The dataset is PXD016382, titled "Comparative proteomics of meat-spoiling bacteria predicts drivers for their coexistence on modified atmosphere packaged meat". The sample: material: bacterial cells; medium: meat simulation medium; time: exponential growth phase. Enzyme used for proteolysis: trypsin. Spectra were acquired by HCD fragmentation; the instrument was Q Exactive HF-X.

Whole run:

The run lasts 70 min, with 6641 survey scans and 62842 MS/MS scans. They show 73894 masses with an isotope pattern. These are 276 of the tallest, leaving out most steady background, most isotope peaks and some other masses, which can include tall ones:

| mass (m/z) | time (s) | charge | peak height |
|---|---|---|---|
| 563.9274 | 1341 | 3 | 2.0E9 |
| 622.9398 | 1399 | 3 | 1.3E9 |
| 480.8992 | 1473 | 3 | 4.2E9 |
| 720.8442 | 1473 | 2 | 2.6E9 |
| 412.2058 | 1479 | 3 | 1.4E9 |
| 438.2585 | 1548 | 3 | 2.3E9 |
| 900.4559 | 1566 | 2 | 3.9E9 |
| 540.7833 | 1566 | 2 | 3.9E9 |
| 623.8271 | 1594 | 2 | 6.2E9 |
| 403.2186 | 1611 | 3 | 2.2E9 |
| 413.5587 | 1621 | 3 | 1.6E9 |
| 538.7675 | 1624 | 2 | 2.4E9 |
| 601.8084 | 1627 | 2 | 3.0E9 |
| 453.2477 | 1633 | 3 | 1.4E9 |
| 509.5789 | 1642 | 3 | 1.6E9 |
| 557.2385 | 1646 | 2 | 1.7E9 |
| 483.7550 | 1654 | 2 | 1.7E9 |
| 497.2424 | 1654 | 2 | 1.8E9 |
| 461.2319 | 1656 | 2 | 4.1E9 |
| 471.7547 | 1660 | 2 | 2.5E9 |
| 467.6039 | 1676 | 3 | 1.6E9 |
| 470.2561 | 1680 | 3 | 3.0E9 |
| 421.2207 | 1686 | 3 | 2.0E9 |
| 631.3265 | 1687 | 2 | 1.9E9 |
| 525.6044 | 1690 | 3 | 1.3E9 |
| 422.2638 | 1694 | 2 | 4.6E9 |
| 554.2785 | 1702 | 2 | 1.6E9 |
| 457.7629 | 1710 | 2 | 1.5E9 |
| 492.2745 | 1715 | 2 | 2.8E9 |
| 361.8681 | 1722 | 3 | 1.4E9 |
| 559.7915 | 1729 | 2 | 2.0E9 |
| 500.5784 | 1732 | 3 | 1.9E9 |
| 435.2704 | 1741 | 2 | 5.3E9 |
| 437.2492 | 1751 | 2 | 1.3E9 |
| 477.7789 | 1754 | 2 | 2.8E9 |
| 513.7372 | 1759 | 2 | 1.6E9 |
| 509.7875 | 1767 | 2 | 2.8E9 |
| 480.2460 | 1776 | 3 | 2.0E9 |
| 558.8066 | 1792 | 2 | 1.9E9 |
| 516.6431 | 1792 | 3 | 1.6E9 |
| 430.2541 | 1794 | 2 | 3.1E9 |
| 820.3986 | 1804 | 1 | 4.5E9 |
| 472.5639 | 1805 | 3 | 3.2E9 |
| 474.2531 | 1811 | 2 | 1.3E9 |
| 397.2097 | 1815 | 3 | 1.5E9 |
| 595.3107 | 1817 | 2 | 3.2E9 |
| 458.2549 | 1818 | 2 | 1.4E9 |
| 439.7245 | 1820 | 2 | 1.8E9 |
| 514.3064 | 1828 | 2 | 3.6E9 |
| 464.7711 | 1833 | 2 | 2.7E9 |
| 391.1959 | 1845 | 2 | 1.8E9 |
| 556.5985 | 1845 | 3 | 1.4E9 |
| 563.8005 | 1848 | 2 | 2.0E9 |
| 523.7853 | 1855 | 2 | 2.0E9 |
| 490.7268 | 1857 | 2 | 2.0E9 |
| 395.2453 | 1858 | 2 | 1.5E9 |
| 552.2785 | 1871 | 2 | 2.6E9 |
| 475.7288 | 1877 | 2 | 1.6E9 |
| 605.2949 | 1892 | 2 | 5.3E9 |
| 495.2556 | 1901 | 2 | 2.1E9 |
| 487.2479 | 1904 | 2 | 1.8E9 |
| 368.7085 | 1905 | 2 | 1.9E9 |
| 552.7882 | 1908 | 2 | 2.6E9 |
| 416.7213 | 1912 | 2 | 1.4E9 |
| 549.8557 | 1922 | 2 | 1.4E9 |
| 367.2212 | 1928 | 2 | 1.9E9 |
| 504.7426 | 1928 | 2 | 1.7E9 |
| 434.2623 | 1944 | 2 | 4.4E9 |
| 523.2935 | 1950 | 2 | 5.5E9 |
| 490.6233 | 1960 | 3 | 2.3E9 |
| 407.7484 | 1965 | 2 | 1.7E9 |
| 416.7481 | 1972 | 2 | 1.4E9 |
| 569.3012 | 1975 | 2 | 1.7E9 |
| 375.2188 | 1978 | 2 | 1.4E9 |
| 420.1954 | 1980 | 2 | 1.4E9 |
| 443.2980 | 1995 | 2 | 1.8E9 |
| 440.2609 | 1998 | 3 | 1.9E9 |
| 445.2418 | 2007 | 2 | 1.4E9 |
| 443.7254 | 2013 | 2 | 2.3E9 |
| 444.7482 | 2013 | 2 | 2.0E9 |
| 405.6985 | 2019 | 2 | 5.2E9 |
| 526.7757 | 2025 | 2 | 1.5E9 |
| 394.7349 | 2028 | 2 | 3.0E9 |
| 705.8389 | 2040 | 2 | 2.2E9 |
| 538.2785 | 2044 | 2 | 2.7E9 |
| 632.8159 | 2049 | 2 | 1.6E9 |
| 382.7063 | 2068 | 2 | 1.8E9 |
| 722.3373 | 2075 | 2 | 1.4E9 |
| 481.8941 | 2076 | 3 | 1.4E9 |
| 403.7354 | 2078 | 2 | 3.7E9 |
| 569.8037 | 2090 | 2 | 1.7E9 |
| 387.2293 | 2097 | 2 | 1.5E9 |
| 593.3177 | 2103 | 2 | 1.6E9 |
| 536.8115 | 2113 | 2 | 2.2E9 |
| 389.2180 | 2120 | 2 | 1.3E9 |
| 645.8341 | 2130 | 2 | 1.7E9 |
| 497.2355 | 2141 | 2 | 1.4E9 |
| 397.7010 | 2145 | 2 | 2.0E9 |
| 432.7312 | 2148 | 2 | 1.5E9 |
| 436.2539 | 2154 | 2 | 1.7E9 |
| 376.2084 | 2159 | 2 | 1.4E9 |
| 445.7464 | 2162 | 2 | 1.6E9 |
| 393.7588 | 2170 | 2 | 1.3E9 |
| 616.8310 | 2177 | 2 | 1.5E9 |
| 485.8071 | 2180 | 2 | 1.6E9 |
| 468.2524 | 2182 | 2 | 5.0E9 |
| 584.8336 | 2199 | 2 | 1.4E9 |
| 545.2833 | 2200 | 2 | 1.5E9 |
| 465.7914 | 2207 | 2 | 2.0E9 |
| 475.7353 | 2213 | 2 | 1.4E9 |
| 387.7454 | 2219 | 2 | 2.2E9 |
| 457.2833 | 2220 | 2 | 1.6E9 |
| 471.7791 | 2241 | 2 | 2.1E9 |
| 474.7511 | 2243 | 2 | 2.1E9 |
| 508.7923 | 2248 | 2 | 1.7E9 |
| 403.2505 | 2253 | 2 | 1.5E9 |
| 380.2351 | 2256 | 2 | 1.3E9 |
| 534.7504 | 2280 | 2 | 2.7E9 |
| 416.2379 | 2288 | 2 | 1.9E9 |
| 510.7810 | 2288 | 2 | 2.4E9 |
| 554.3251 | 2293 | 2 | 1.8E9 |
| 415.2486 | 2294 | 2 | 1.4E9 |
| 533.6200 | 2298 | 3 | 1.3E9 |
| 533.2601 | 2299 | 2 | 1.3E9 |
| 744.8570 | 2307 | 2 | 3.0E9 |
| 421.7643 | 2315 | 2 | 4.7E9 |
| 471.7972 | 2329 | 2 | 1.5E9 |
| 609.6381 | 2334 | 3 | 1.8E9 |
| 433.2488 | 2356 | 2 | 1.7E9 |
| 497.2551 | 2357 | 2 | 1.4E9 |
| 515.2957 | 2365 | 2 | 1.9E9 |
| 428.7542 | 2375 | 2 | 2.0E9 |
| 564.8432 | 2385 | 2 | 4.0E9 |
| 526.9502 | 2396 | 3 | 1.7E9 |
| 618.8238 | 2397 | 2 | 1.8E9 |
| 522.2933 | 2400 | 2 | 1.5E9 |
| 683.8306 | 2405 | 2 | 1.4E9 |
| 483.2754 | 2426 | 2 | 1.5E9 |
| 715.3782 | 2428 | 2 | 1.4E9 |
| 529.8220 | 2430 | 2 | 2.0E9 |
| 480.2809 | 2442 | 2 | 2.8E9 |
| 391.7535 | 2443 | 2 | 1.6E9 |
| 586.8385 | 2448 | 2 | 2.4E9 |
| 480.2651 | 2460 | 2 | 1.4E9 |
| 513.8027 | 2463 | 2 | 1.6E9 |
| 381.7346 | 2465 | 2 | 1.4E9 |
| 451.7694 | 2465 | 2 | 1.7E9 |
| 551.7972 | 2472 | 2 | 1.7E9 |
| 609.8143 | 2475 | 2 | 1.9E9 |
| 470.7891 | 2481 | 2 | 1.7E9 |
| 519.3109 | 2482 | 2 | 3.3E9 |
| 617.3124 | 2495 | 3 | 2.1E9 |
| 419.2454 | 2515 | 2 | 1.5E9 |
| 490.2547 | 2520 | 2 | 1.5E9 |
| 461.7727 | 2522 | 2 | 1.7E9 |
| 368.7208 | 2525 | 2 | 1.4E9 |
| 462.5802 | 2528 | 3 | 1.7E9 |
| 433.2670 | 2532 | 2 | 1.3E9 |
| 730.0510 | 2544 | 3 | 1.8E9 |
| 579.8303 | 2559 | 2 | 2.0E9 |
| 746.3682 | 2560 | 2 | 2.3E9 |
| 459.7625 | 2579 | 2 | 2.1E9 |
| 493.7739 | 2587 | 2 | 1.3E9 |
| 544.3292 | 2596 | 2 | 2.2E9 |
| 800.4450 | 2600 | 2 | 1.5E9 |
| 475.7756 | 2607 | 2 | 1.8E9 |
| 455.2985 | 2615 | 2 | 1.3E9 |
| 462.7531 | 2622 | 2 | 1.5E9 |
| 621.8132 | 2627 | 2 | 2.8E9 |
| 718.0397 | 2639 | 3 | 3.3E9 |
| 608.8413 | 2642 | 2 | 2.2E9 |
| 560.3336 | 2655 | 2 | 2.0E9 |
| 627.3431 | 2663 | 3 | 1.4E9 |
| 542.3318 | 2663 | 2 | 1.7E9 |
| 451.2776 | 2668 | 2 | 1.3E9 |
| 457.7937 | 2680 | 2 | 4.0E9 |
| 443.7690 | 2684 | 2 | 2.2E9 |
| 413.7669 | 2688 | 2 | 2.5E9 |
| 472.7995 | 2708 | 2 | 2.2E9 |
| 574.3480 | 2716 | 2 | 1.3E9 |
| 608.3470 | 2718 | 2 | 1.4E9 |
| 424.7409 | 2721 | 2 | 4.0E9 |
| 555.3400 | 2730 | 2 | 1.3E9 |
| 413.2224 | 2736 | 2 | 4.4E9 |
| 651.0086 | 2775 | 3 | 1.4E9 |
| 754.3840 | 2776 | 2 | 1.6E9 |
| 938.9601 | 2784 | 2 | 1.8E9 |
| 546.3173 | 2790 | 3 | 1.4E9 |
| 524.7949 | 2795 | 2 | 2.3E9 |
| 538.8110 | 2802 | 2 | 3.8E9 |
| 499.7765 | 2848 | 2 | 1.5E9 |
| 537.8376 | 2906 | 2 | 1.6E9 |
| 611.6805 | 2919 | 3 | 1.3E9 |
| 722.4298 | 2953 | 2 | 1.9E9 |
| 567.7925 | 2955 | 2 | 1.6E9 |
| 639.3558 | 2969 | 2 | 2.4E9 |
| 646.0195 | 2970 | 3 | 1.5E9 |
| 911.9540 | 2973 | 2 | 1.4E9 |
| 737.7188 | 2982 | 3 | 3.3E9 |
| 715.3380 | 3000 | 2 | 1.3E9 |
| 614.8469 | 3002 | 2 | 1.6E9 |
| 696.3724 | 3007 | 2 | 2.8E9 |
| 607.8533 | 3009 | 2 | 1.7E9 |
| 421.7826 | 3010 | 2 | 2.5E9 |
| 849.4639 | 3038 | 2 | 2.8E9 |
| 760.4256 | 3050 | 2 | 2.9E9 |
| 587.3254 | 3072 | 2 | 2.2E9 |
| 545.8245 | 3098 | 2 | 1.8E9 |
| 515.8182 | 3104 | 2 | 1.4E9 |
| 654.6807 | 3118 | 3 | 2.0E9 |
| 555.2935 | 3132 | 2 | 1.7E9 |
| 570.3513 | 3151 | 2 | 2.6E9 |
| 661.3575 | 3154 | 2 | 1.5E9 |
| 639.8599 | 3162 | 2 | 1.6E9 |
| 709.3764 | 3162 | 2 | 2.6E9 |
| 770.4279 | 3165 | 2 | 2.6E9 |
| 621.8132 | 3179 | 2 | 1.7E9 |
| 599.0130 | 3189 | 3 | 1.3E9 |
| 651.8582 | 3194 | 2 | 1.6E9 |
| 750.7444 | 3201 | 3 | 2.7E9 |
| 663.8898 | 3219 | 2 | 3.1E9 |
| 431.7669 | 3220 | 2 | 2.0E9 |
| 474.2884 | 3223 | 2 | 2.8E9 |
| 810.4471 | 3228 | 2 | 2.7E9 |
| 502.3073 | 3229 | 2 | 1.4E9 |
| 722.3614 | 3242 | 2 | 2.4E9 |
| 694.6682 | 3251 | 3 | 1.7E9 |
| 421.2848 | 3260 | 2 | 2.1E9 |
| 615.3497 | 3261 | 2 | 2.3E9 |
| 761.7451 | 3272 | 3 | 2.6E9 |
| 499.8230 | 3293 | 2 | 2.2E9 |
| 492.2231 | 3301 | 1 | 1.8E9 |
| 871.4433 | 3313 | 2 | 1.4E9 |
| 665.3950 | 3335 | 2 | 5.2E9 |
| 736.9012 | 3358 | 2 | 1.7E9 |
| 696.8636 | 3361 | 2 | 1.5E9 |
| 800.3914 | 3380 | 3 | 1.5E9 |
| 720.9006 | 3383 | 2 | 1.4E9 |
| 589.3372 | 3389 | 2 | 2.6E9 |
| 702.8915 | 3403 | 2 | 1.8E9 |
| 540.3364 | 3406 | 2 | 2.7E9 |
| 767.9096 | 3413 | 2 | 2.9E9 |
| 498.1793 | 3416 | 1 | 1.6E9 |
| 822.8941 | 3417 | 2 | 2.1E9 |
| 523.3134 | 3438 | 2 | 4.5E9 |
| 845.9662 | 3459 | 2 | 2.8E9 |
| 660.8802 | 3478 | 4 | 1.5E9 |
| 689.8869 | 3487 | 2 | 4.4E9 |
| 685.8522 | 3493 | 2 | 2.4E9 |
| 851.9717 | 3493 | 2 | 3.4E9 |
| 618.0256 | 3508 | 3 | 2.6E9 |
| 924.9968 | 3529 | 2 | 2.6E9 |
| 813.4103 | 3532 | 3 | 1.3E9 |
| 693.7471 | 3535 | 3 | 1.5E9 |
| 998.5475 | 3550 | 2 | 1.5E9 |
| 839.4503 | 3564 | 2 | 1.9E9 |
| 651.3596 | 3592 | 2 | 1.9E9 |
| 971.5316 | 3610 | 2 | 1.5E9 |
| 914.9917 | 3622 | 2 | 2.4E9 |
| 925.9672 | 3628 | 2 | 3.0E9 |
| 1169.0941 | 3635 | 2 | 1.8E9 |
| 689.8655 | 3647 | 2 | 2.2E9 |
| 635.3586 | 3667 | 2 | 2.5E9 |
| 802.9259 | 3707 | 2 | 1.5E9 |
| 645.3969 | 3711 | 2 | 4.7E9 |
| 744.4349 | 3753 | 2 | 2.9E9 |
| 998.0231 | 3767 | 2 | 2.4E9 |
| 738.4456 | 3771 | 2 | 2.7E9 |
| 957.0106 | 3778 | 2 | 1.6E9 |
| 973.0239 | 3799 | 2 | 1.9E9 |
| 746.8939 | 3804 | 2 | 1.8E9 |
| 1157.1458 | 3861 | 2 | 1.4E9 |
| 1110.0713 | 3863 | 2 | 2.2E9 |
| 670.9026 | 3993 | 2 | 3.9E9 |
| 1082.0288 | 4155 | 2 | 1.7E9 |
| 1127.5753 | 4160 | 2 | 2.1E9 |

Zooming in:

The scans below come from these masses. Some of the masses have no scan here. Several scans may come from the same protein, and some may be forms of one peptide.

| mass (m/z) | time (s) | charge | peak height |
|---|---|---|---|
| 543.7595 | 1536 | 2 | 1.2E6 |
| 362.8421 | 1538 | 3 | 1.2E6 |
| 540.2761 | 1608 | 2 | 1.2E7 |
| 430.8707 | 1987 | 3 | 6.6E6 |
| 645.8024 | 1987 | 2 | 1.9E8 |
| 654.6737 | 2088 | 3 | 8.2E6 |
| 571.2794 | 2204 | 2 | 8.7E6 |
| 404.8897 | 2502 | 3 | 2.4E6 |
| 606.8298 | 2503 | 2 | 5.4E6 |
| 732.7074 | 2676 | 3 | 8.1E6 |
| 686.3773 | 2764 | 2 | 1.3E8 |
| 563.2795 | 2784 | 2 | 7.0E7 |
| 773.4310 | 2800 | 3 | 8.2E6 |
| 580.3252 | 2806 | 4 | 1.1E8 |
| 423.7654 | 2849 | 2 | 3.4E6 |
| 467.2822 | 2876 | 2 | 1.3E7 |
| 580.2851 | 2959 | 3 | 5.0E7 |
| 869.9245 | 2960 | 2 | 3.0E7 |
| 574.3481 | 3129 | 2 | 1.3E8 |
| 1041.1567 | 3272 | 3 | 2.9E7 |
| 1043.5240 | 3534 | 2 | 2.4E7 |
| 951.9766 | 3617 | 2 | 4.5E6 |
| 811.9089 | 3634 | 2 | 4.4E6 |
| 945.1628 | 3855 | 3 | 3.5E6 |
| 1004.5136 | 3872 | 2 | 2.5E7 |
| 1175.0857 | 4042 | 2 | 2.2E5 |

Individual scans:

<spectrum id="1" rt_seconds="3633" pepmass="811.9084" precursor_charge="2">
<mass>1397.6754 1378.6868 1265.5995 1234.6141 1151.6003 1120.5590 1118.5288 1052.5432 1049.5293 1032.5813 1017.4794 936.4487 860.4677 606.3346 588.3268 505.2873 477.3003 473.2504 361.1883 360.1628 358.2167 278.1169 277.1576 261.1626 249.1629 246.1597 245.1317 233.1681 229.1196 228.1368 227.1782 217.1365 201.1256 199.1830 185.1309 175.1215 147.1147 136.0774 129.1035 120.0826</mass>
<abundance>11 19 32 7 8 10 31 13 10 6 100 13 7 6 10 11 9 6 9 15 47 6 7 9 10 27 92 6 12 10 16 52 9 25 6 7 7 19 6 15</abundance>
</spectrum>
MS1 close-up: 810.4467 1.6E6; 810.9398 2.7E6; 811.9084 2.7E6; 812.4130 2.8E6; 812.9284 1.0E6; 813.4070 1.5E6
Call: PFLFTPALEMDDAR
Est. probability: 99%
Next best: -
Explained peaks:
mz,ion
120.0826,imm(F)
175.1215,y1
185.1309,int. AL
217.1365,a2
233.1681,int. FL-CO
245.1317,b2
246.1597,y2
261.1626,int. FL
358.2167,b3
361.1883,y3
505.2873,b4
588.3268,b5-H2O
606.3346,b5
1017.4794,y9
1118.5288,y10
1265.5995,y11
1378.6868,y12

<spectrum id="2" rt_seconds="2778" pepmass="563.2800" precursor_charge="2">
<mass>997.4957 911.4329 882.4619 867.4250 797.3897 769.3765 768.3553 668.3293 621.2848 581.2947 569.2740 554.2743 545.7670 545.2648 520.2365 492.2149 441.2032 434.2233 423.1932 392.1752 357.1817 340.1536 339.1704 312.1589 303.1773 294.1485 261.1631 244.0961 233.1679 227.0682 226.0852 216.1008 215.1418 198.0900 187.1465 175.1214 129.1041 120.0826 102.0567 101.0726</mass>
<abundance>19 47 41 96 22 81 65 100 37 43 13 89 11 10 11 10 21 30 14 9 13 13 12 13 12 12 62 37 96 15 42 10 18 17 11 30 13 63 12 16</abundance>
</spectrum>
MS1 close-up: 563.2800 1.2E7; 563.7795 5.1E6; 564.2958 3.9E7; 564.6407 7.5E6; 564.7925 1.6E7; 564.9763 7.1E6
Call: QDLTSFMQR
Est. probability: 99%
Next best: -
Explained peaks:
mz,ion
101.0726,a1
120.0826,imm(F)
175.1214,y1
187.1465,int. LT-CO
215.1418,int. LT
216.1008,a2
226.0852,b2-H2O
227.0682,b2-NH3
244.0961,b2
339.1704,b3-H2O
340.1536,b3-NH3
357.1817,b3
434.2233,y3
441.2032,b4-NH3
545.2648,b5
554.2743,prec-H2O++
581.2947,y4
668.3293,y5
769.3765,y6
882.4619,y7
997.4957,y8

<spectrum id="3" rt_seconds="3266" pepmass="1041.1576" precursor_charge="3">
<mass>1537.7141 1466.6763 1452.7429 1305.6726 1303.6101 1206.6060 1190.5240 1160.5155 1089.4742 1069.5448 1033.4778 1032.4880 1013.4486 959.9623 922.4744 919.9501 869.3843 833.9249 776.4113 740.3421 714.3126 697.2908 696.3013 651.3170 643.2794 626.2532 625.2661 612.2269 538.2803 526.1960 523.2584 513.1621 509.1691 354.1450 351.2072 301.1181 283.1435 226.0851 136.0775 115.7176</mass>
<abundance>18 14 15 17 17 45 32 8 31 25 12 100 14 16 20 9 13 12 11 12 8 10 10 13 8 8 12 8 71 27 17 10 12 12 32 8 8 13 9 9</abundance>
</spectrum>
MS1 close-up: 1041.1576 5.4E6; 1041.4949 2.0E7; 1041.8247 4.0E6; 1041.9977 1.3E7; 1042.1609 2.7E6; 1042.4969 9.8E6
Call: ENQGDVAFINDPANVAYLTGYESDPHER
Est. probability: 90%
Next best: -
Explained peaks:
mz,ion
136.0775,imm(Y)
226.0851,b2-H2O
283.1435,int. PAN
354.1450,b3-H2O
526.1960,b5-H2O
538.2803,y4
625.2661,b6-H2O
626.2532,b6-NH3
643.2794,b6
696.3013,b7-H2O
697.2908,b7-NH3
714.3126,b7
740.3421,y6
869.3843,y7
959.9623,y17++
1089.4742,y9
1190.5240,y10
1303.6101,y11
1466.6763,y12
1537.7141,y13
Looks chimeric with: ENGDDVFVHFSAIQGDGFK (2+, m/z 1041.49): b3 301.1181, y3 351.2072, y5 523.2584, y6 651.3170, y9 922.4744, b9 1013.4486, y10 1069.5448, b10 1160.5155, y11 1206.6060, y12 1305.6726, y13 1452.7429

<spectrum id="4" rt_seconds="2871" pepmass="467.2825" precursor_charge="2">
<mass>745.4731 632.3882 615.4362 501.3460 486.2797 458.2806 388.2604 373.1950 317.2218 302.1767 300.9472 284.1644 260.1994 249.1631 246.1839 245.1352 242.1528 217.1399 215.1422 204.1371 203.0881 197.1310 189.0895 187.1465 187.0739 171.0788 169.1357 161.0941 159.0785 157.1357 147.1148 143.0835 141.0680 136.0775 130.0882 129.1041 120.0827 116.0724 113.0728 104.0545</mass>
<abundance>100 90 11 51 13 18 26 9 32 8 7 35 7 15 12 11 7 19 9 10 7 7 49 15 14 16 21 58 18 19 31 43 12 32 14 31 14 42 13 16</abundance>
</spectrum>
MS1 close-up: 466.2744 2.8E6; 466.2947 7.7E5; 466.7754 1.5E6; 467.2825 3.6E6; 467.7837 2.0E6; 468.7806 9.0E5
Call: STLMLAGIK
Est. probability: 99%
Next best: -
Explained peaks:
mz,ion
104.0545,imm(M)
129.1041,y1-H2O
130.0882,y1-NH3
147.1148,y1
161.0941,a2
171.0788,b2-H2O
187.1465,int. TL-CO
189.0895,b2
197.1310,int. TL-H2O
215.1422,int. TL
217.1399,int. LM-CO
242.1528,int. LAG
245.1352,int. LM
260.1994,y2
284.1644,b3-H2O
302.1767,b3
317.2218,y3
373.1950,int. MLAG
388.2604,y4
458.2806,prec-H2O++
501.3460,y5
632.3882,y6
745.4731,y7

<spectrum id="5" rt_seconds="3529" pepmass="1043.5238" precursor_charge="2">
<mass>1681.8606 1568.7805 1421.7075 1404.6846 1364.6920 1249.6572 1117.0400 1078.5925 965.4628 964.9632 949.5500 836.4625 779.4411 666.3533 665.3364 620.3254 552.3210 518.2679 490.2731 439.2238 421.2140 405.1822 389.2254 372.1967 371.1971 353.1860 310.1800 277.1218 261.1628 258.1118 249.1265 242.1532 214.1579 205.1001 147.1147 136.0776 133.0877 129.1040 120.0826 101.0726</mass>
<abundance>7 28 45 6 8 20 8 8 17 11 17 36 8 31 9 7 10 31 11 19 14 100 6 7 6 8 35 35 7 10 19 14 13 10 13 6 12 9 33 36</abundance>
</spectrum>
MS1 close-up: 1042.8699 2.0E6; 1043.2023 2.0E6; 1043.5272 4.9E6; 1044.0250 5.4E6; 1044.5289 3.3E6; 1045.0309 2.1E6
Call: FEQLFGN(+0.98)GNELGLNIEYK
Est. probability: 98%
Next best: -
Explained peaks:
mz,ion
101.0726,imm(Q)
120.0826,imm(F)
129.1040,y1-H2O
136.0776,imm(Y)
147.1147,y1
205.1001,int. FG
214.1579,int. QL-CO
242.1532,int. QL
249.1265,a2
258.1118,int. EQ
261.1628,int. LF
277.1218,b2
310.1800,y2
353.1860,int. EQL-H2O
371.1971,int. EQL
389.2254,int. QLF
405.1822,b3
421.2140,y3-H2O
439.2238,y3
490.2731,a4
518.2679,b4
665.3364,b5
666.3533,y5
779.4411,y6
836.4625,y7
949.5500,y8
1078.5925,y9
1249.6572,y11
1364.6920,y12
1404.6846,y13-NH3
1421.7075,y13
1568.7805,y14
1681.8606,y15

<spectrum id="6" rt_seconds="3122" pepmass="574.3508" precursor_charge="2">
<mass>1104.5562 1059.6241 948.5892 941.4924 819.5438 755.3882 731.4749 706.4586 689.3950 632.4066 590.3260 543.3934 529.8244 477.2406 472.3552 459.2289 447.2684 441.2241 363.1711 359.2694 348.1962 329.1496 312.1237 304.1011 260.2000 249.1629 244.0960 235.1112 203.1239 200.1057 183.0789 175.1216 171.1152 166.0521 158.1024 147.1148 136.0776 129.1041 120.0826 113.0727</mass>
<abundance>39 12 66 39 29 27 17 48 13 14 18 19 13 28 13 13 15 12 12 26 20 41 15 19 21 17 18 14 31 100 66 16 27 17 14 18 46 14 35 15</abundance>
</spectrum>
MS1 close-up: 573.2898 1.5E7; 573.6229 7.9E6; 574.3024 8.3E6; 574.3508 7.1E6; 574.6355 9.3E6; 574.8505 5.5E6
Call: AQEIYAIVLK
Est. probability: 90%
Next best: -
Explained peaks:
mz,ion
129.1041,y1-H2O
136.0776,imm(Y)
147.1148,y1
183.0789,b2-NH3
200.1057,b2
235.1112,int. YA
260.2000,y2
312.1237,b3-NH3
329.1496,b3
348.1962,int. IYA
359.2694,y3
447.2684,int. YAIV
472.3552,y4
477.2406,int. EIYA
529.8244,y9-H2O++
543.3934,y5
706.4586,y6
819.5438,y7
948.5892,y8
1059.6241,y9-NH3
Looks chimeric with: IGADFLYSVNSLHER (3+, m/z 574.30): b2 171.1152, y1 175.1216, y3 441.2241, y6 755.3882, y8 941.4924, y9 1104.5562

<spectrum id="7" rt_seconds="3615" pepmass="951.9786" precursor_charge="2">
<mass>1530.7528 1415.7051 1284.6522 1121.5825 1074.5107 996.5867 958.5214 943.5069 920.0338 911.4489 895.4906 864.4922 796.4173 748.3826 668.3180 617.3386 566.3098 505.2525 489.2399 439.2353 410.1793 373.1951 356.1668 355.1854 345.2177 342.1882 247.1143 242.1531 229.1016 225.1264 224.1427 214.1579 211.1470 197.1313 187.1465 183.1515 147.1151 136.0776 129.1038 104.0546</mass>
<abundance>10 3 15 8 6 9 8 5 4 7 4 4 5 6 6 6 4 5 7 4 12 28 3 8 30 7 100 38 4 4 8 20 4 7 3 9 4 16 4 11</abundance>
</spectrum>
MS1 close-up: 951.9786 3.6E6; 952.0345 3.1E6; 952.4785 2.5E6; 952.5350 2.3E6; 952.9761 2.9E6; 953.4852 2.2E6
Call: QLMPIYDKPMIYYPM
Est. probability: 80%
Next best: -
Explained peaks:
mz,ion
104.0546,imm(M)
136.0776,imm(Y)
183.1515,int. PI-CO
211.1470,int. PI
214.1579,a2
224.1427,b2-H2O
225.1264,b2-NH3
229.1016,y2-H2O
242.1531,b2
247.1143,y2
342.1882,int. LMP
355.1854,b3-H2O
356.1668,b3-NH3
373.1951,b3
410.1793,y3
489.2399,int. PIYD
505.2525,int. MPIY
566.3098,b5-NH3
617.3386,int. PIYDK
668.3180,int. PMIYY
1530.7528,y12

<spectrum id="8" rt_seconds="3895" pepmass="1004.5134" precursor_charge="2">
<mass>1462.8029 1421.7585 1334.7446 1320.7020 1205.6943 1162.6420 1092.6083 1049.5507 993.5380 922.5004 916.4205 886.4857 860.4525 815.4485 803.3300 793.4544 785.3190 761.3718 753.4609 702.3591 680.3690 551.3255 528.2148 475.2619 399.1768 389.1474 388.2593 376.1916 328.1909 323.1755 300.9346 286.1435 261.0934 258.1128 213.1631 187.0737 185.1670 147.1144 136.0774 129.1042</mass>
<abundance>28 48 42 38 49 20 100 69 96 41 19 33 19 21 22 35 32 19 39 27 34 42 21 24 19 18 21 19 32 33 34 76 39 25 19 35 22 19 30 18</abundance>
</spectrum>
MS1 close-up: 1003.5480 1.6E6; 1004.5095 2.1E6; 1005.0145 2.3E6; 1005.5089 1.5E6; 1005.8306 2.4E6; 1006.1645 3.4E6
Call: EGVMEQEIVAEIEYQLK
Est. probability: 99%
Next best: -
Explained peaks:
mz,ion
129.1042,y1-H2O
136.0774,imm(Y)
147.1144,y1
185.1670,int. IV-CO
187.0737,b2
213.1631,int. IV
258.1128,int. EQ
261.0934,int. ME
286.1435,b3
388.2593,y3
399.1768,b4-H2O
528.2148,b5-H2O
551.3255,y4
680.3690,y5
785.3190,b7-H2O
793.4544,y6
803.3300,b7
916.4205,b8
922.5004,y7
993.5380,y8
1092.6083,y9
1205.6943,y10
1334.7446,y11
1462.8029,y12

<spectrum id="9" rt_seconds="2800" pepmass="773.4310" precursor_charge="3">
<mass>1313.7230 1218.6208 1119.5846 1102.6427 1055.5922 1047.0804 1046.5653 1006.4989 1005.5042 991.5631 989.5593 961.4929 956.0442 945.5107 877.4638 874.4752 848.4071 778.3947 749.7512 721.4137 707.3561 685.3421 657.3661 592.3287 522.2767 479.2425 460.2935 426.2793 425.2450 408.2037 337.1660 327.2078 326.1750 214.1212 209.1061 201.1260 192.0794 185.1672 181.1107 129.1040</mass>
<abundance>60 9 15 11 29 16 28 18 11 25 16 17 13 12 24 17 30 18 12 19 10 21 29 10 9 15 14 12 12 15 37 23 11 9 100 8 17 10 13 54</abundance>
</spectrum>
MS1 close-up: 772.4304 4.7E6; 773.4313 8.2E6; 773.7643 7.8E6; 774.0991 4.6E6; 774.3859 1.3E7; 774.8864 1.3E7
Call: AHQAALDAVKPGITAGELDTIAR
Est. probability: 99%
Next best: -
Explained peaks:
mz,ion
181.1107,a2
209.1061,b2
337.1660,b3
408.2037,b4
460.2935,y4
479.2425,b5
592.3287,b6
657.3661,y13++
707.3561,b7
721.4137,y14++
749.7512,y22+++
778.3947,b8
874.4752,y8
877.4638,b9
945.5107,y9
956.0442,y19++
991.5631,y20++
1046.5653,y10
1047.0804,y21-NH3++
1055.5922,y21++
1313.7230,y13
Looks chimeric with: ISEEQLYYLM(+15.99)SR (2+, m/z 774.39): b2 201.1260, y4 522.2767, y5 685.3421, y6 848.4071, y7 961.4929

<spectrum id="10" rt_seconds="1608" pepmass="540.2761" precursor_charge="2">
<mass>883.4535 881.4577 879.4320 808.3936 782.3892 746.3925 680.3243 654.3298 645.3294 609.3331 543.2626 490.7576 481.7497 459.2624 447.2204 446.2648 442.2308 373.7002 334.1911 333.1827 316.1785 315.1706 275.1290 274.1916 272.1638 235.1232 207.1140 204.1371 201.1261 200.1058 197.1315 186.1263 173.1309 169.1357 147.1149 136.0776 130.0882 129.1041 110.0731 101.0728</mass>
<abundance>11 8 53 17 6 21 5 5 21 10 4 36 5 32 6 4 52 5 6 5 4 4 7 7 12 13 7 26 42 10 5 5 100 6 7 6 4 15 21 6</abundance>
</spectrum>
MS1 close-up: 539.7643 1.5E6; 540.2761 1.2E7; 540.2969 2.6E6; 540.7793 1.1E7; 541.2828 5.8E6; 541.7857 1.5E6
Call: TVAYGEPSQK
Est. probability: 90%
Next best: -
Explained peaks:
mz,ion
101.0728,imm(Q)
129.1041,y1-H2O
130.0882,y1-NH3
136.0776,imm(Y)
147.1149,y1
173.1309,a2
201.1261,b2
272.1638,b3
442.2308,y4-NH3
459.2624,y4
645.3294,y6
808.3936,y7
879.4320,y8

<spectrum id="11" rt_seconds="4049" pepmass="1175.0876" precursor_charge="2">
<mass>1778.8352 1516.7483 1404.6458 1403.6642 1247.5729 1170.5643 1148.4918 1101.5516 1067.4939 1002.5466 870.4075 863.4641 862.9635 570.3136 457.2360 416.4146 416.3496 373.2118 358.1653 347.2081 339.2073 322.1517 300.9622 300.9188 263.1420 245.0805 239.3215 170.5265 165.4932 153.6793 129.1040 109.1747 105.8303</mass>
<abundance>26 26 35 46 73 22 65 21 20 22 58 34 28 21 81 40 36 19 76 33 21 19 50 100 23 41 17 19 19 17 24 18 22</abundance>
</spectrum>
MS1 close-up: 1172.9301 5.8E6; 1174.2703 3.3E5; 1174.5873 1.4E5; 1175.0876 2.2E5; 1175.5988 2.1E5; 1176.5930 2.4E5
Call: DELVLFDLGVVYDGYTSDATR selected as M+1
Est. probability: 99%
Next best: -
Explained peaks:
mz,ion
245.0805,b2
263.1420,int. VY
347.2081,y3
358.1653,b3
457.2360,b4
870.4075,y8
1148.4918,y10
1247.5729,y11
1403.6642,y13
1516.7483,y14
1778.8352,y16

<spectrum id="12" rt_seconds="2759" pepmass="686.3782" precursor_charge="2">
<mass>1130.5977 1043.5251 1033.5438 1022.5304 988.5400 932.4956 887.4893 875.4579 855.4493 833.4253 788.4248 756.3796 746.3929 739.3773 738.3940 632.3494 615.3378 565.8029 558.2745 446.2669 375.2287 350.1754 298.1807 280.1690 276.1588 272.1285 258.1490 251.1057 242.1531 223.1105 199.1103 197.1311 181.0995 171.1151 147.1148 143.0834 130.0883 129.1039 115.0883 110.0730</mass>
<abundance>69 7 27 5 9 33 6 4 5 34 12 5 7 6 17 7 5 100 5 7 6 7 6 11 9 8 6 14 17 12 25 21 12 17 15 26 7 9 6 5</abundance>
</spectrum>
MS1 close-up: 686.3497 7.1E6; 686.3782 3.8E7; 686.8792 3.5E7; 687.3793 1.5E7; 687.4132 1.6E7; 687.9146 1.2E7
Call: AAVPTVSNWAVEK
Est. probability: 99%
Next best: -
Explained peaks:
mz,ion
115.0883,a2
129.1039,y1-H2O
130.0883,y1-NH3
143.0834,b2
147.1148,y1
171.1151,int. AV
181.0995,int. PT-H2O
197.1311,int. VP
199.1103,int. PT
242.1531,b3
258.1490,y2-H2O
276.1588,y2
280.1690,int. VPT-H2O
298.1807,int. VPT
375.2287,y3
446.2669,y4
565.8029,y10++
615.3378,y11++
632.3494,y5
746.3929,y6
833.4253,y7
932.4956,y8
1033.5438,y9
1130.5977,y10
Looks chimeric with: SYVFHPYSMIK (2+, m/z 686.35): b2 251.1057, b3 350.1754, y6 738.3940, y7 875.4579, y8 1022.5304

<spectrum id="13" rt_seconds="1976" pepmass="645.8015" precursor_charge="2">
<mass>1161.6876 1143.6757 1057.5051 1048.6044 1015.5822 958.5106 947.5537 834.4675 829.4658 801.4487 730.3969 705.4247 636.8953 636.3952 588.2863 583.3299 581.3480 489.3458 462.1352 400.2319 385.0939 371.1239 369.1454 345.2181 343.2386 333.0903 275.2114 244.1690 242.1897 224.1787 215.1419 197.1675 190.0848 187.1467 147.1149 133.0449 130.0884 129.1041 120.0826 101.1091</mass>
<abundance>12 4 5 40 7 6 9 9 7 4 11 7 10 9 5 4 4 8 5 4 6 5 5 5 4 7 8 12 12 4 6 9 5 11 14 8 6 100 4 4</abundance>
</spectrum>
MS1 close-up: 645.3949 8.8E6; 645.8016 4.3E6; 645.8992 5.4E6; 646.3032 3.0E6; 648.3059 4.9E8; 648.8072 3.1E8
Call: DGC(+57.02)EVFTHTPK
Est. probability: 99%
Next best: -
Explained peaks:
mz,ion
101.1091,imm(K)
120.0826,imm(F)
129.1041,y1-H2O
130.0884,y1-NH3
133.0449,imm(C(cam))
147.1149,y1
244.1690,y2
333.0903,b3
345.2181,y3
462.1352,b4
583.3299,y5
588.2863,y10++
730.3969,y6
829.4658,y7
958.5106,y8
Looks chimeric with: KITLETDTLKK (2+, m/z 645.40): b2 242.1897, y2 275.2114, b3 343.2386, y4 489.3458, y6 705.4247, b7 801.4487, y7 834.4675, y8 947.5537, b9 1015.5822, y9 1048.6044, b10 1143.6757, y10 1161.6876

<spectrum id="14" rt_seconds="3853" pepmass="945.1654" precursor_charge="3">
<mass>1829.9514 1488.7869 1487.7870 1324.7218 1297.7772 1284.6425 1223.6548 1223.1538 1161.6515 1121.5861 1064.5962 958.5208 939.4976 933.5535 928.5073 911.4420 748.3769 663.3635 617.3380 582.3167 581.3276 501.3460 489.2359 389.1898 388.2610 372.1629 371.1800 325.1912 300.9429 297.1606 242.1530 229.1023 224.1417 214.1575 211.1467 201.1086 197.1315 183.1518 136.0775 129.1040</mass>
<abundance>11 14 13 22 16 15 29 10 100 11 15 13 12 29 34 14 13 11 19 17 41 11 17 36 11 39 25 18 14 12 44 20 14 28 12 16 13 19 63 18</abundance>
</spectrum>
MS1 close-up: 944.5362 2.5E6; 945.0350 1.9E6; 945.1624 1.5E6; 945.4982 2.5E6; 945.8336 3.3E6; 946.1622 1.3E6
Call: QLM(+15.99)PIYDKPMIYYPMSTLMLAGIK
Est. probability: 90%
Next best: -
Explained peaks:
mz,ion
129.1040,y1-H2O
136.0775,imm(Y)
183.1518,int. PI-CO
201.1086,int. PM-CO
211.1467,int. PI
214.1575,a2
224.1417,b2-H2O
229.1023,int. PM
242.1530,b2
325.1912,b3-CH4SO
371.1800,b3-H2O
372.1629,b3-NH3
388.2610,y4
389.1898,b3
501.3460,y5
581.3276,y11++
617.3380,int. PIYDK
933.5535,y9
939.4976,prec-NH3+++
1064.5962,y10
1161.6515,y11
1223.1538,y21++
1223.6548,y21++ 13C
1324.7218,y12
1487.7870,y13
1488.7869,y13 13C

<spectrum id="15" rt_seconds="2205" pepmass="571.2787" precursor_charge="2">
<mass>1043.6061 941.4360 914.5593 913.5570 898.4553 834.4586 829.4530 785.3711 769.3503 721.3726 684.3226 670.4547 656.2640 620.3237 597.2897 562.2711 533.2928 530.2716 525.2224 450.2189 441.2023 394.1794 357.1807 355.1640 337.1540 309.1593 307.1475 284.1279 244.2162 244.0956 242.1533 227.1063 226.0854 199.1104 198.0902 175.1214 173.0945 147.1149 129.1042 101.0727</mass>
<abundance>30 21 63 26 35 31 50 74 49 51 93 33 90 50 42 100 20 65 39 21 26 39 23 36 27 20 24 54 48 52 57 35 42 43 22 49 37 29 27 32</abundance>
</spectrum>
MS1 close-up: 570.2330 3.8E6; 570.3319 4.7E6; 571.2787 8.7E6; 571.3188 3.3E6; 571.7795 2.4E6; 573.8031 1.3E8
Against scan 2, this peptide measures about 16.00 Da heavier. The peaks in common include that scan's b2, b3 and y1. Moved by the same mass: that scan's y3 to 450.2189, y4 to 597.2897, y5 to 684.3226, y6 to 785.3711, y7 to 898.4553.
Call: QDLTSFM(+15.99)QR
Est. probability: 99%
Next best: -
Explained peaks:
mz,ion
101.0727,a1
175.1214,y1
226.0854,b2-H2O
244.0956,b2
357.1807,b3
441.2023,b4-NH3
450.2189,y3
533.2928,y4-CH4SO
562.2711,prec-H2O++
597.2897,y4
620.3237,y5-CH4SO
684.3226,y5
721.3726,y6-CH4SO
785.3711,y6
834.4586,y7-CH4SO
898.4553,y7
Looks chimeric with: EATAIMMSC(+57.02)K (2+, m/z 571.26): y1 147.1149, y2 307.1475, y3 394.1794, y4 525.2224, y5 656.2640, y6 769.3503, y8 941.4360

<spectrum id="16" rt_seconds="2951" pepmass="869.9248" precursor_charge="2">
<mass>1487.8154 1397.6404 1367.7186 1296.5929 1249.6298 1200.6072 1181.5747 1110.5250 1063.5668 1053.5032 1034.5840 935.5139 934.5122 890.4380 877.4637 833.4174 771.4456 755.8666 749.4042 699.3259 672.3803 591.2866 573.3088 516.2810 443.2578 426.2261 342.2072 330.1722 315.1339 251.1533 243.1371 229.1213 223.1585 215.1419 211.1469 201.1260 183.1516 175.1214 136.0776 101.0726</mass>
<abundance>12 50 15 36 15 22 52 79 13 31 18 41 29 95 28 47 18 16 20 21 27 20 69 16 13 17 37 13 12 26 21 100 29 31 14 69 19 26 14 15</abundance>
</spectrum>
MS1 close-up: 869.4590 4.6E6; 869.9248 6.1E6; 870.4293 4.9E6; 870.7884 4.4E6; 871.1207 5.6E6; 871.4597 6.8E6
Call: DIITDAGYGPYFNHR
Est. probability: 99%
Next best: -
Explained peaks:
mz,ion
136.0776,imm(Y)
175.1214,y1
201.1260,a2
215.1419,int. IT
229.1213,b2
330.1722,int. ITD
342.2072,b3
426.2261,y3
443.2578,b4
591.2866,y10++
699.3259,y12++
755.8666,y13++
833.4174,y6
890.4380,y7
1053.5032,y8
1110.5250,y9
1181.5747,y10
1296.5929,y11
1397.6404,y12
Looks chimeric with: IEQGEFVYVVGPSGAGK (2+, m/z 868.96): b2 243.1371, y6 516.2810, y7 573.3088, y8 672.3803, y9 771.4456, y10 934.5122

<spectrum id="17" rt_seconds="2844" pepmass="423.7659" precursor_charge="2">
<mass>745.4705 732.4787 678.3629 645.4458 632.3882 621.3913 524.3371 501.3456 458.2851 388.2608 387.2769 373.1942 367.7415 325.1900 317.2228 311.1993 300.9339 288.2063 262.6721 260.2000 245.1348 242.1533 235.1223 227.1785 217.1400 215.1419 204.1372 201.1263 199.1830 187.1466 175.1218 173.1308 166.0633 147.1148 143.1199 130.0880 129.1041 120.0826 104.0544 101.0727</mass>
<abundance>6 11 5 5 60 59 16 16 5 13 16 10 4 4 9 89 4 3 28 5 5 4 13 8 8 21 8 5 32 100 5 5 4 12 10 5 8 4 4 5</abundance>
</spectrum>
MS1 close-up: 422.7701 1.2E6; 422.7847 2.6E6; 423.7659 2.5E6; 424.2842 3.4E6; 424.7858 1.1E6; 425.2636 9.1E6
Against scan 4, this peptide measures about 87.03 Da lighter. Shared peaks include scan 4's y1, y2, y3, y4, y5, y6 and y7. Shifted by that mass: that scan's b3 to 215.1419 (b2 here).
Call: TLMLAGIK
Est. probability: 99%
Next best: -
Explained peaks:
mz,ion
104.0544,imm(M)
129.1041,y1-H2O
130.0880,y1-NH3
147.1148,y1
187.1466,a2
215.1419,b2
242.1533,int. LAG
260.2000,y2
317.2228,y3
373.1942,int. MLAG
388.2608,y4
501.3456,y5
632.3882,y6
745.4705,y7

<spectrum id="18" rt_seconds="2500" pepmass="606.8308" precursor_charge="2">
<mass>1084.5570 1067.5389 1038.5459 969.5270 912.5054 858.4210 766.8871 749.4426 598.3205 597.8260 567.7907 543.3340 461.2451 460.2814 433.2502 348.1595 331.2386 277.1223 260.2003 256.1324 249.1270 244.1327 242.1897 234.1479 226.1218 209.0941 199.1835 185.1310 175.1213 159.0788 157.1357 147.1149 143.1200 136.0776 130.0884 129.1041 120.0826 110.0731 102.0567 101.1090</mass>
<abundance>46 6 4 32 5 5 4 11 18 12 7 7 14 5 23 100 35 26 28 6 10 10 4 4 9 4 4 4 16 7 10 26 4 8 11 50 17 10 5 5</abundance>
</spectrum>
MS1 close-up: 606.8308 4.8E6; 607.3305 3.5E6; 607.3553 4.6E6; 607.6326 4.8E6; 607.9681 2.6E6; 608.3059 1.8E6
Call: KN(+0.98)GYGQYLLR
Est. probability: 99%
Next best: -
Explained peaks:
mz,ion
101.1090,a1
136.0776,imm(Y)
175.1213,y1
226.1218,b2-H2O
244.1327,b2
597.8260,prec-H2O++
598.3205,prec-NH3++
749.4426,y6
912.5054,y7
969.5270,y8
1038.5459,b9
1067.5389,y9-NH3
1084.5570,y9

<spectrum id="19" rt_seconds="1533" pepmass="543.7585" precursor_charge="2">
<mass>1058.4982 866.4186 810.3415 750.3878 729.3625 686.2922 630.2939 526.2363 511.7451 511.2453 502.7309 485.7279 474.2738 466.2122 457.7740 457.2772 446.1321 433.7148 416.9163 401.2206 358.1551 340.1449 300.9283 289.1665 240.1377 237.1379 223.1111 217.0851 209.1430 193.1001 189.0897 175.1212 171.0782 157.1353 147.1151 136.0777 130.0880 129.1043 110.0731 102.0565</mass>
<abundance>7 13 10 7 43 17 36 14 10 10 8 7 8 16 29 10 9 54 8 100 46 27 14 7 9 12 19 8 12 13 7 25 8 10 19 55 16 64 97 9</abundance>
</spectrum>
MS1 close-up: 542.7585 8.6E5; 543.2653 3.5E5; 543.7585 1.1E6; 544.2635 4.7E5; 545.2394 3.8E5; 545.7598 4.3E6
Call: GYHVNDPER
Est. probability: 99%
Next best: -
Explained peaks:
mz,ion
102.0565,imm(E)
110.0731,imm(H)
136.0777,imm(Y)
175.1212,y1
193.1001,a2
209.1430,int. HV-CO
237.1379,int. HV
340.1449,b3-H2O
358.1551,b3
401.2206,y3
433.7148,y7++
466.2122,int. HVND
630.2939,y5
686.2922,b6
729.3625,y6
866.4186,y7

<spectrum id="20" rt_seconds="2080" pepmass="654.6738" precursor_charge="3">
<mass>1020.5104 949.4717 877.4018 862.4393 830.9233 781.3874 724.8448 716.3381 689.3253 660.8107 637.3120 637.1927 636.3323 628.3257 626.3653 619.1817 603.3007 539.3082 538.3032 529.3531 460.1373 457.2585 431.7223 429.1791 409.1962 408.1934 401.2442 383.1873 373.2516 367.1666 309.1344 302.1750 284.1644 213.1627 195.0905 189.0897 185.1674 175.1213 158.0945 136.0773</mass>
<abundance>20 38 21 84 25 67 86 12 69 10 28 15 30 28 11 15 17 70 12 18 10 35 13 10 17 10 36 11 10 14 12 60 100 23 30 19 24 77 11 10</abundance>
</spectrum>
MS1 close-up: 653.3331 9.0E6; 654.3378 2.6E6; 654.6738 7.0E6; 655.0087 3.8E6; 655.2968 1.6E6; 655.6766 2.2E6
Call: STIVLAGDNAASPHGNPGQR
Est. probability: 99%
Next best: -
Explained peaks:
mz,ion
158.0945,y1-NH3
175.1213,y1
185.1674,int. IV-CO
189.0897,b2
195.0905,int. HG
213.1627,int. IV
284.1644,b3-H2O
302.1750,b3
309.1344,int. HGN
373.2516,a4
401.2442,b4
431.7223,y8++
457.2585,y4
603.3007,y12++
628.3257,y6
660.8107,y13++
689.3253,y14++
716.3381,y15-NH3++
724.8448,y15++
781.3874,y16++
830.9233,y17++
862.4393,y8
949.4717,y9
1020.5104,y10

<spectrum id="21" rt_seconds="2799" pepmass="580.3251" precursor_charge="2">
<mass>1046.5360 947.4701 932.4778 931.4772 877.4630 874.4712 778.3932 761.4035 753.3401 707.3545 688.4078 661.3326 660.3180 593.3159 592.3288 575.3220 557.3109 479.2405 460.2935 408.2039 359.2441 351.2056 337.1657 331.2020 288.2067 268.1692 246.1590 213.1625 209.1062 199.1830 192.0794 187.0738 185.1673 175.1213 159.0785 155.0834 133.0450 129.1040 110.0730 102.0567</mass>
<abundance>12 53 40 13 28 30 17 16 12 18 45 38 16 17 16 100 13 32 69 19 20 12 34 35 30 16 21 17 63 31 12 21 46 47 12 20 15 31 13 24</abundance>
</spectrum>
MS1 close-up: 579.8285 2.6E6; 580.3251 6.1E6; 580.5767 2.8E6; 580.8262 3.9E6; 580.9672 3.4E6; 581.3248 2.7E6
Call: ITAGELDTIAR
Est. probability: 99%
Next best: -
Explained peaks:
mz,ion
102.0567,imm(E)
175.1213,y1
246.1590,y2
268.1692,b3-H2O
359.2441,y3
460.2935,y4
557.3109,y5-H2O
575.3220,y5
688.4078,y6
874.4712,y8

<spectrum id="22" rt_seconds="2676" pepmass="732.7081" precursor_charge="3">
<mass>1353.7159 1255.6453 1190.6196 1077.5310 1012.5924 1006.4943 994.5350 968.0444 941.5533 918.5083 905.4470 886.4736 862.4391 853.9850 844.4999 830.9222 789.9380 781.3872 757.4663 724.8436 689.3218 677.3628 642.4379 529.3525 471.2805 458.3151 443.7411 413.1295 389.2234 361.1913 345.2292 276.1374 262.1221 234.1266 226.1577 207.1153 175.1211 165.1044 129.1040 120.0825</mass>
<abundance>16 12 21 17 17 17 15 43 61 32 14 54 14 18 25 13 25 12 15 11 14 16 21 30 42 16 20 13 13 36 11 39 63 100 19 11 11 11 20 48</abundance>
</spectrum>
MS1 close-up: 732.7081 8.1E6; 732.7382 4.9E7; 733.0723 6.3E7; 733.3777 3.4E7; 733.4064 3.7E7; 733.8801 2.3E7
Compared with scan 20, this peptide measures about 234.10 Da heavier. The peaks in common include scan 20's y1, y8, y14++, y15++, y16++ and y17++.
Call: SFSTIVLAGDNAASPHGNPGQR
Est. probability: 90%
Next best: -
Explained peaks:
mz,ion
120.0825,imm(F)
175.1211,y1
207.1153,a2
689.3218,y14++
724.8436,y15++
781.3872,y16++
830.9222,y17++
862.4391,y8

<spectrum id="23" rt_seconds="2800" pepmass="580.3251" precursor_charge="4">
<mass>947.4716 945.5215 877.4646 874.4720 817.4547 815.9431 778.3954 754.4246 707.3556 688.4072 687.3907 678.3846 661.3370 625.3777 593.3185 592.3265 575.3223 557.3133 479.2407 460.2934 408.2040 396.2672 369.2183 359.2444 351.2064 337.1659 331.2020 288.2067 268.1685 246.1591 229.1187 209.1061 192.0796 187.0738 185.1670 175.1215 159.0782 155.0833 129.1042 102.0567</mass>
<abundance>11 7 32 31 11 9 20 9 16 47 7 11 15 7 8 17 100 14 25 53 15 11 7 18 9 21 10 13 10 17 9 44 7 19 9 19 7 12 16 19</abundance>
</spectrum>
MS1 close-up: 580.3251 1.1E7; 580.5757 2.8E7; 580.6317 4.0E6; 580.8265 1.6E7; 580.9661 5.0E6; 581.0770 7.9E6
The same neutral mass as scan 9, in a different charge state and at about the same time. Shared peaks include scan 9's b4, b5, b6, b7, b8, b9, y4 and y8.
Call: AHQAALDAVKPGITAGELDTIAR
Est. probability: 99%
Next best: -
Explained peaks:
mz,ion
102.0567,imm(E)
155.0833,int. PG
159.0782,int. DA-CO
175.1215,y1
187.0738,int. DA
209.1061,b2
246.1591,y2
268.1685,int. PGI
337.1659,b3
359.2444,y3
369.2183,int. PGIT
396.2672,int. AVKP
408.2040,b4
460.2934,y4
479.2407,b5
557.3133,y5-H2O
575.3223,y5
592.3265,b6
678.3846,b14-H2O++
687.3907,b14++
688.4072,y6
707.3556,b7
778.3954,b8
815.9431,b17++
817.4547,y7
874.4720,y8
877.4646,b9

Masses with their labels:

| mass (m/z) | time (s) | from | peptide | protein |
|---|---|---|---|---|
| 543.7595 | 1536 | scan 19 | GYHVNDPER | rfbA |
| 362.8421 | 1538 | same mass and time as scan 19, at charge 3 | GYHVNDPER | rfbA |
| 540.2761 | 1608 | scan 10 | TVAYGEPSQK | Xaa-Pro peptidase family protein (A0AAW9K7V1) |
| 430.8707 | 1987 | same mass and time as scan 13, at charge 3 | DGC(+57.02)EVFTHTPK | Xaa-Pro peptidase family protein (A0AAW9K7V1) |
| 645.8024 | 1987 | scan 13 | DGC(+57.02)EVFTHTPK | Xaa-Pro peptidase family protein (A0AAW9K7V1) |
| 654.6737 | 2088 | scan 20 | STIVLAGDNAASPHGNPGQR | Xaa-Pro peptidase family protein (A0AAW9K7V1) |
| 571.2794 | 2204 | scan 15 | QDLTSFM(+15.99)QR | Xaa-Pro peptidase family protein (A0AAW9K7V1) |
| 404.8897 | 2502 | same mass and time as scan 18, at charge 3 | KN(+0.98)GYGQYLLR | rfbA |
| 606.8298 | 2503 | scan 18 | KN(+0.98)GYGQYLLR | rfbA |
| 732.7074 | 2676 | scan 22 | SFSTIVLAGDNAASPHGNPGQR | Xaa-Pro peptidase family protein (A0AAW9K7V1) |
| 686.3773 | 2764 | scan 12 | AAVPTVSNWAVEK | Xaa-Pro peptidase family protein (A0AAW9K7V1) |
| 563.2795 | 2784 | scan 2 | QDLTSFMQR | Xaa-Pro peptidase family protein (A0AAW9K7V1) |
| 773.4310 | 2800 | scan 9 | AHQAALDAVKPGITAGELDTIAR | Xaa-Pro peptidase family protein (A0AAW9K7V1) |
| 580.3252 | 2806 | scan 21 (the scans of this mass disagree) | ITAGELDTIAR | Xaa-Pro peptidase family protein (A0AAW9K7V1) |
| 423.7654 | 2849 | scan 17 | TLMLAGIK | rfbA |
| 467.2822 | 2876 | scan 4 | STLMLAGIK | rfbA |
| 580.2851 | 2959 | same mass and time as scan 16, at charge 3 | DIITDAGYGPYFNHR | Xaa-Pro peptidase family protein (A0AAW9K7V1) |
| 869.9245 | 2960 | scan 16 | DIITDAGYGPYFNHR | Xaa-Pro peptidase family protein (A0AAW9K7V1) |
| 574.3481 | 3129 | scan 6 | AQEIYAIVLK | Xaa-Pro peptidase family protein (A0AAW9K7V1) |
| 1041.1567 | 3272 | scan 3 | ENQGDVAFINDPANVAYLTGYESDPHER | Xaa-Pro peptidase family protein (A0AAW9K7V1) |
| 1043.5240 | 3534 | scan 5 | FEQLFGN(+0.98)GNELGLNIEYK | rfbA |
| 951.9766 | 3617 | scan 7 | QLMPIYDKPMIYYPM (uncertain) | rfbA, if the peptide is right |
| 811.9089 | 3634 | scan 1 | PFLFTPALEMDDAR | Xaa-Pro peptidase family protein (A0AAW9K7V1) |
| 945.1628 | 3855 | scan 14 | QLM(+15.99)PIYDKPMIYYPMSTLMLAGIK | rfbA |
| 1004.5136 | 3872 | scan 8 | EGVMEQEIVAEIEYQLK | Xaa-Pro peptidase family protein (A0AAW9K7V1) |
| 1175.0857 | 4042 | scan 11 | DELVLFDLGVVYDGYTSDATR selected as M+1 | Xaa-Pro peptidase family protein (A0AAW9K7V1) |

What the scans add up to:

- Scans 1, 2, 3, 6, 8, 9, 10, 11, 12, 13, 15, 16, 20, 21, 22 and 23: 14 peptides of Xaa-Pro peptidase family protein (RAK27_06800, A0AAW9K7V1). These scans cover residues 14-41, 53-66, 93-105, 127-135, 168-184, 192-213, 218-296 and 350-360 of its 366 residues.
- Scans 4, 5, 14, 17, 18 and 19: 6 peptides of Glucose-1-phosphate thymidylyltransferase (rfbA, A0A2R7ZXY9). These scans cover residues 24-47, 61-78, 134-142 and 275-284 of its 290 residues. Scan 7 may belong here too.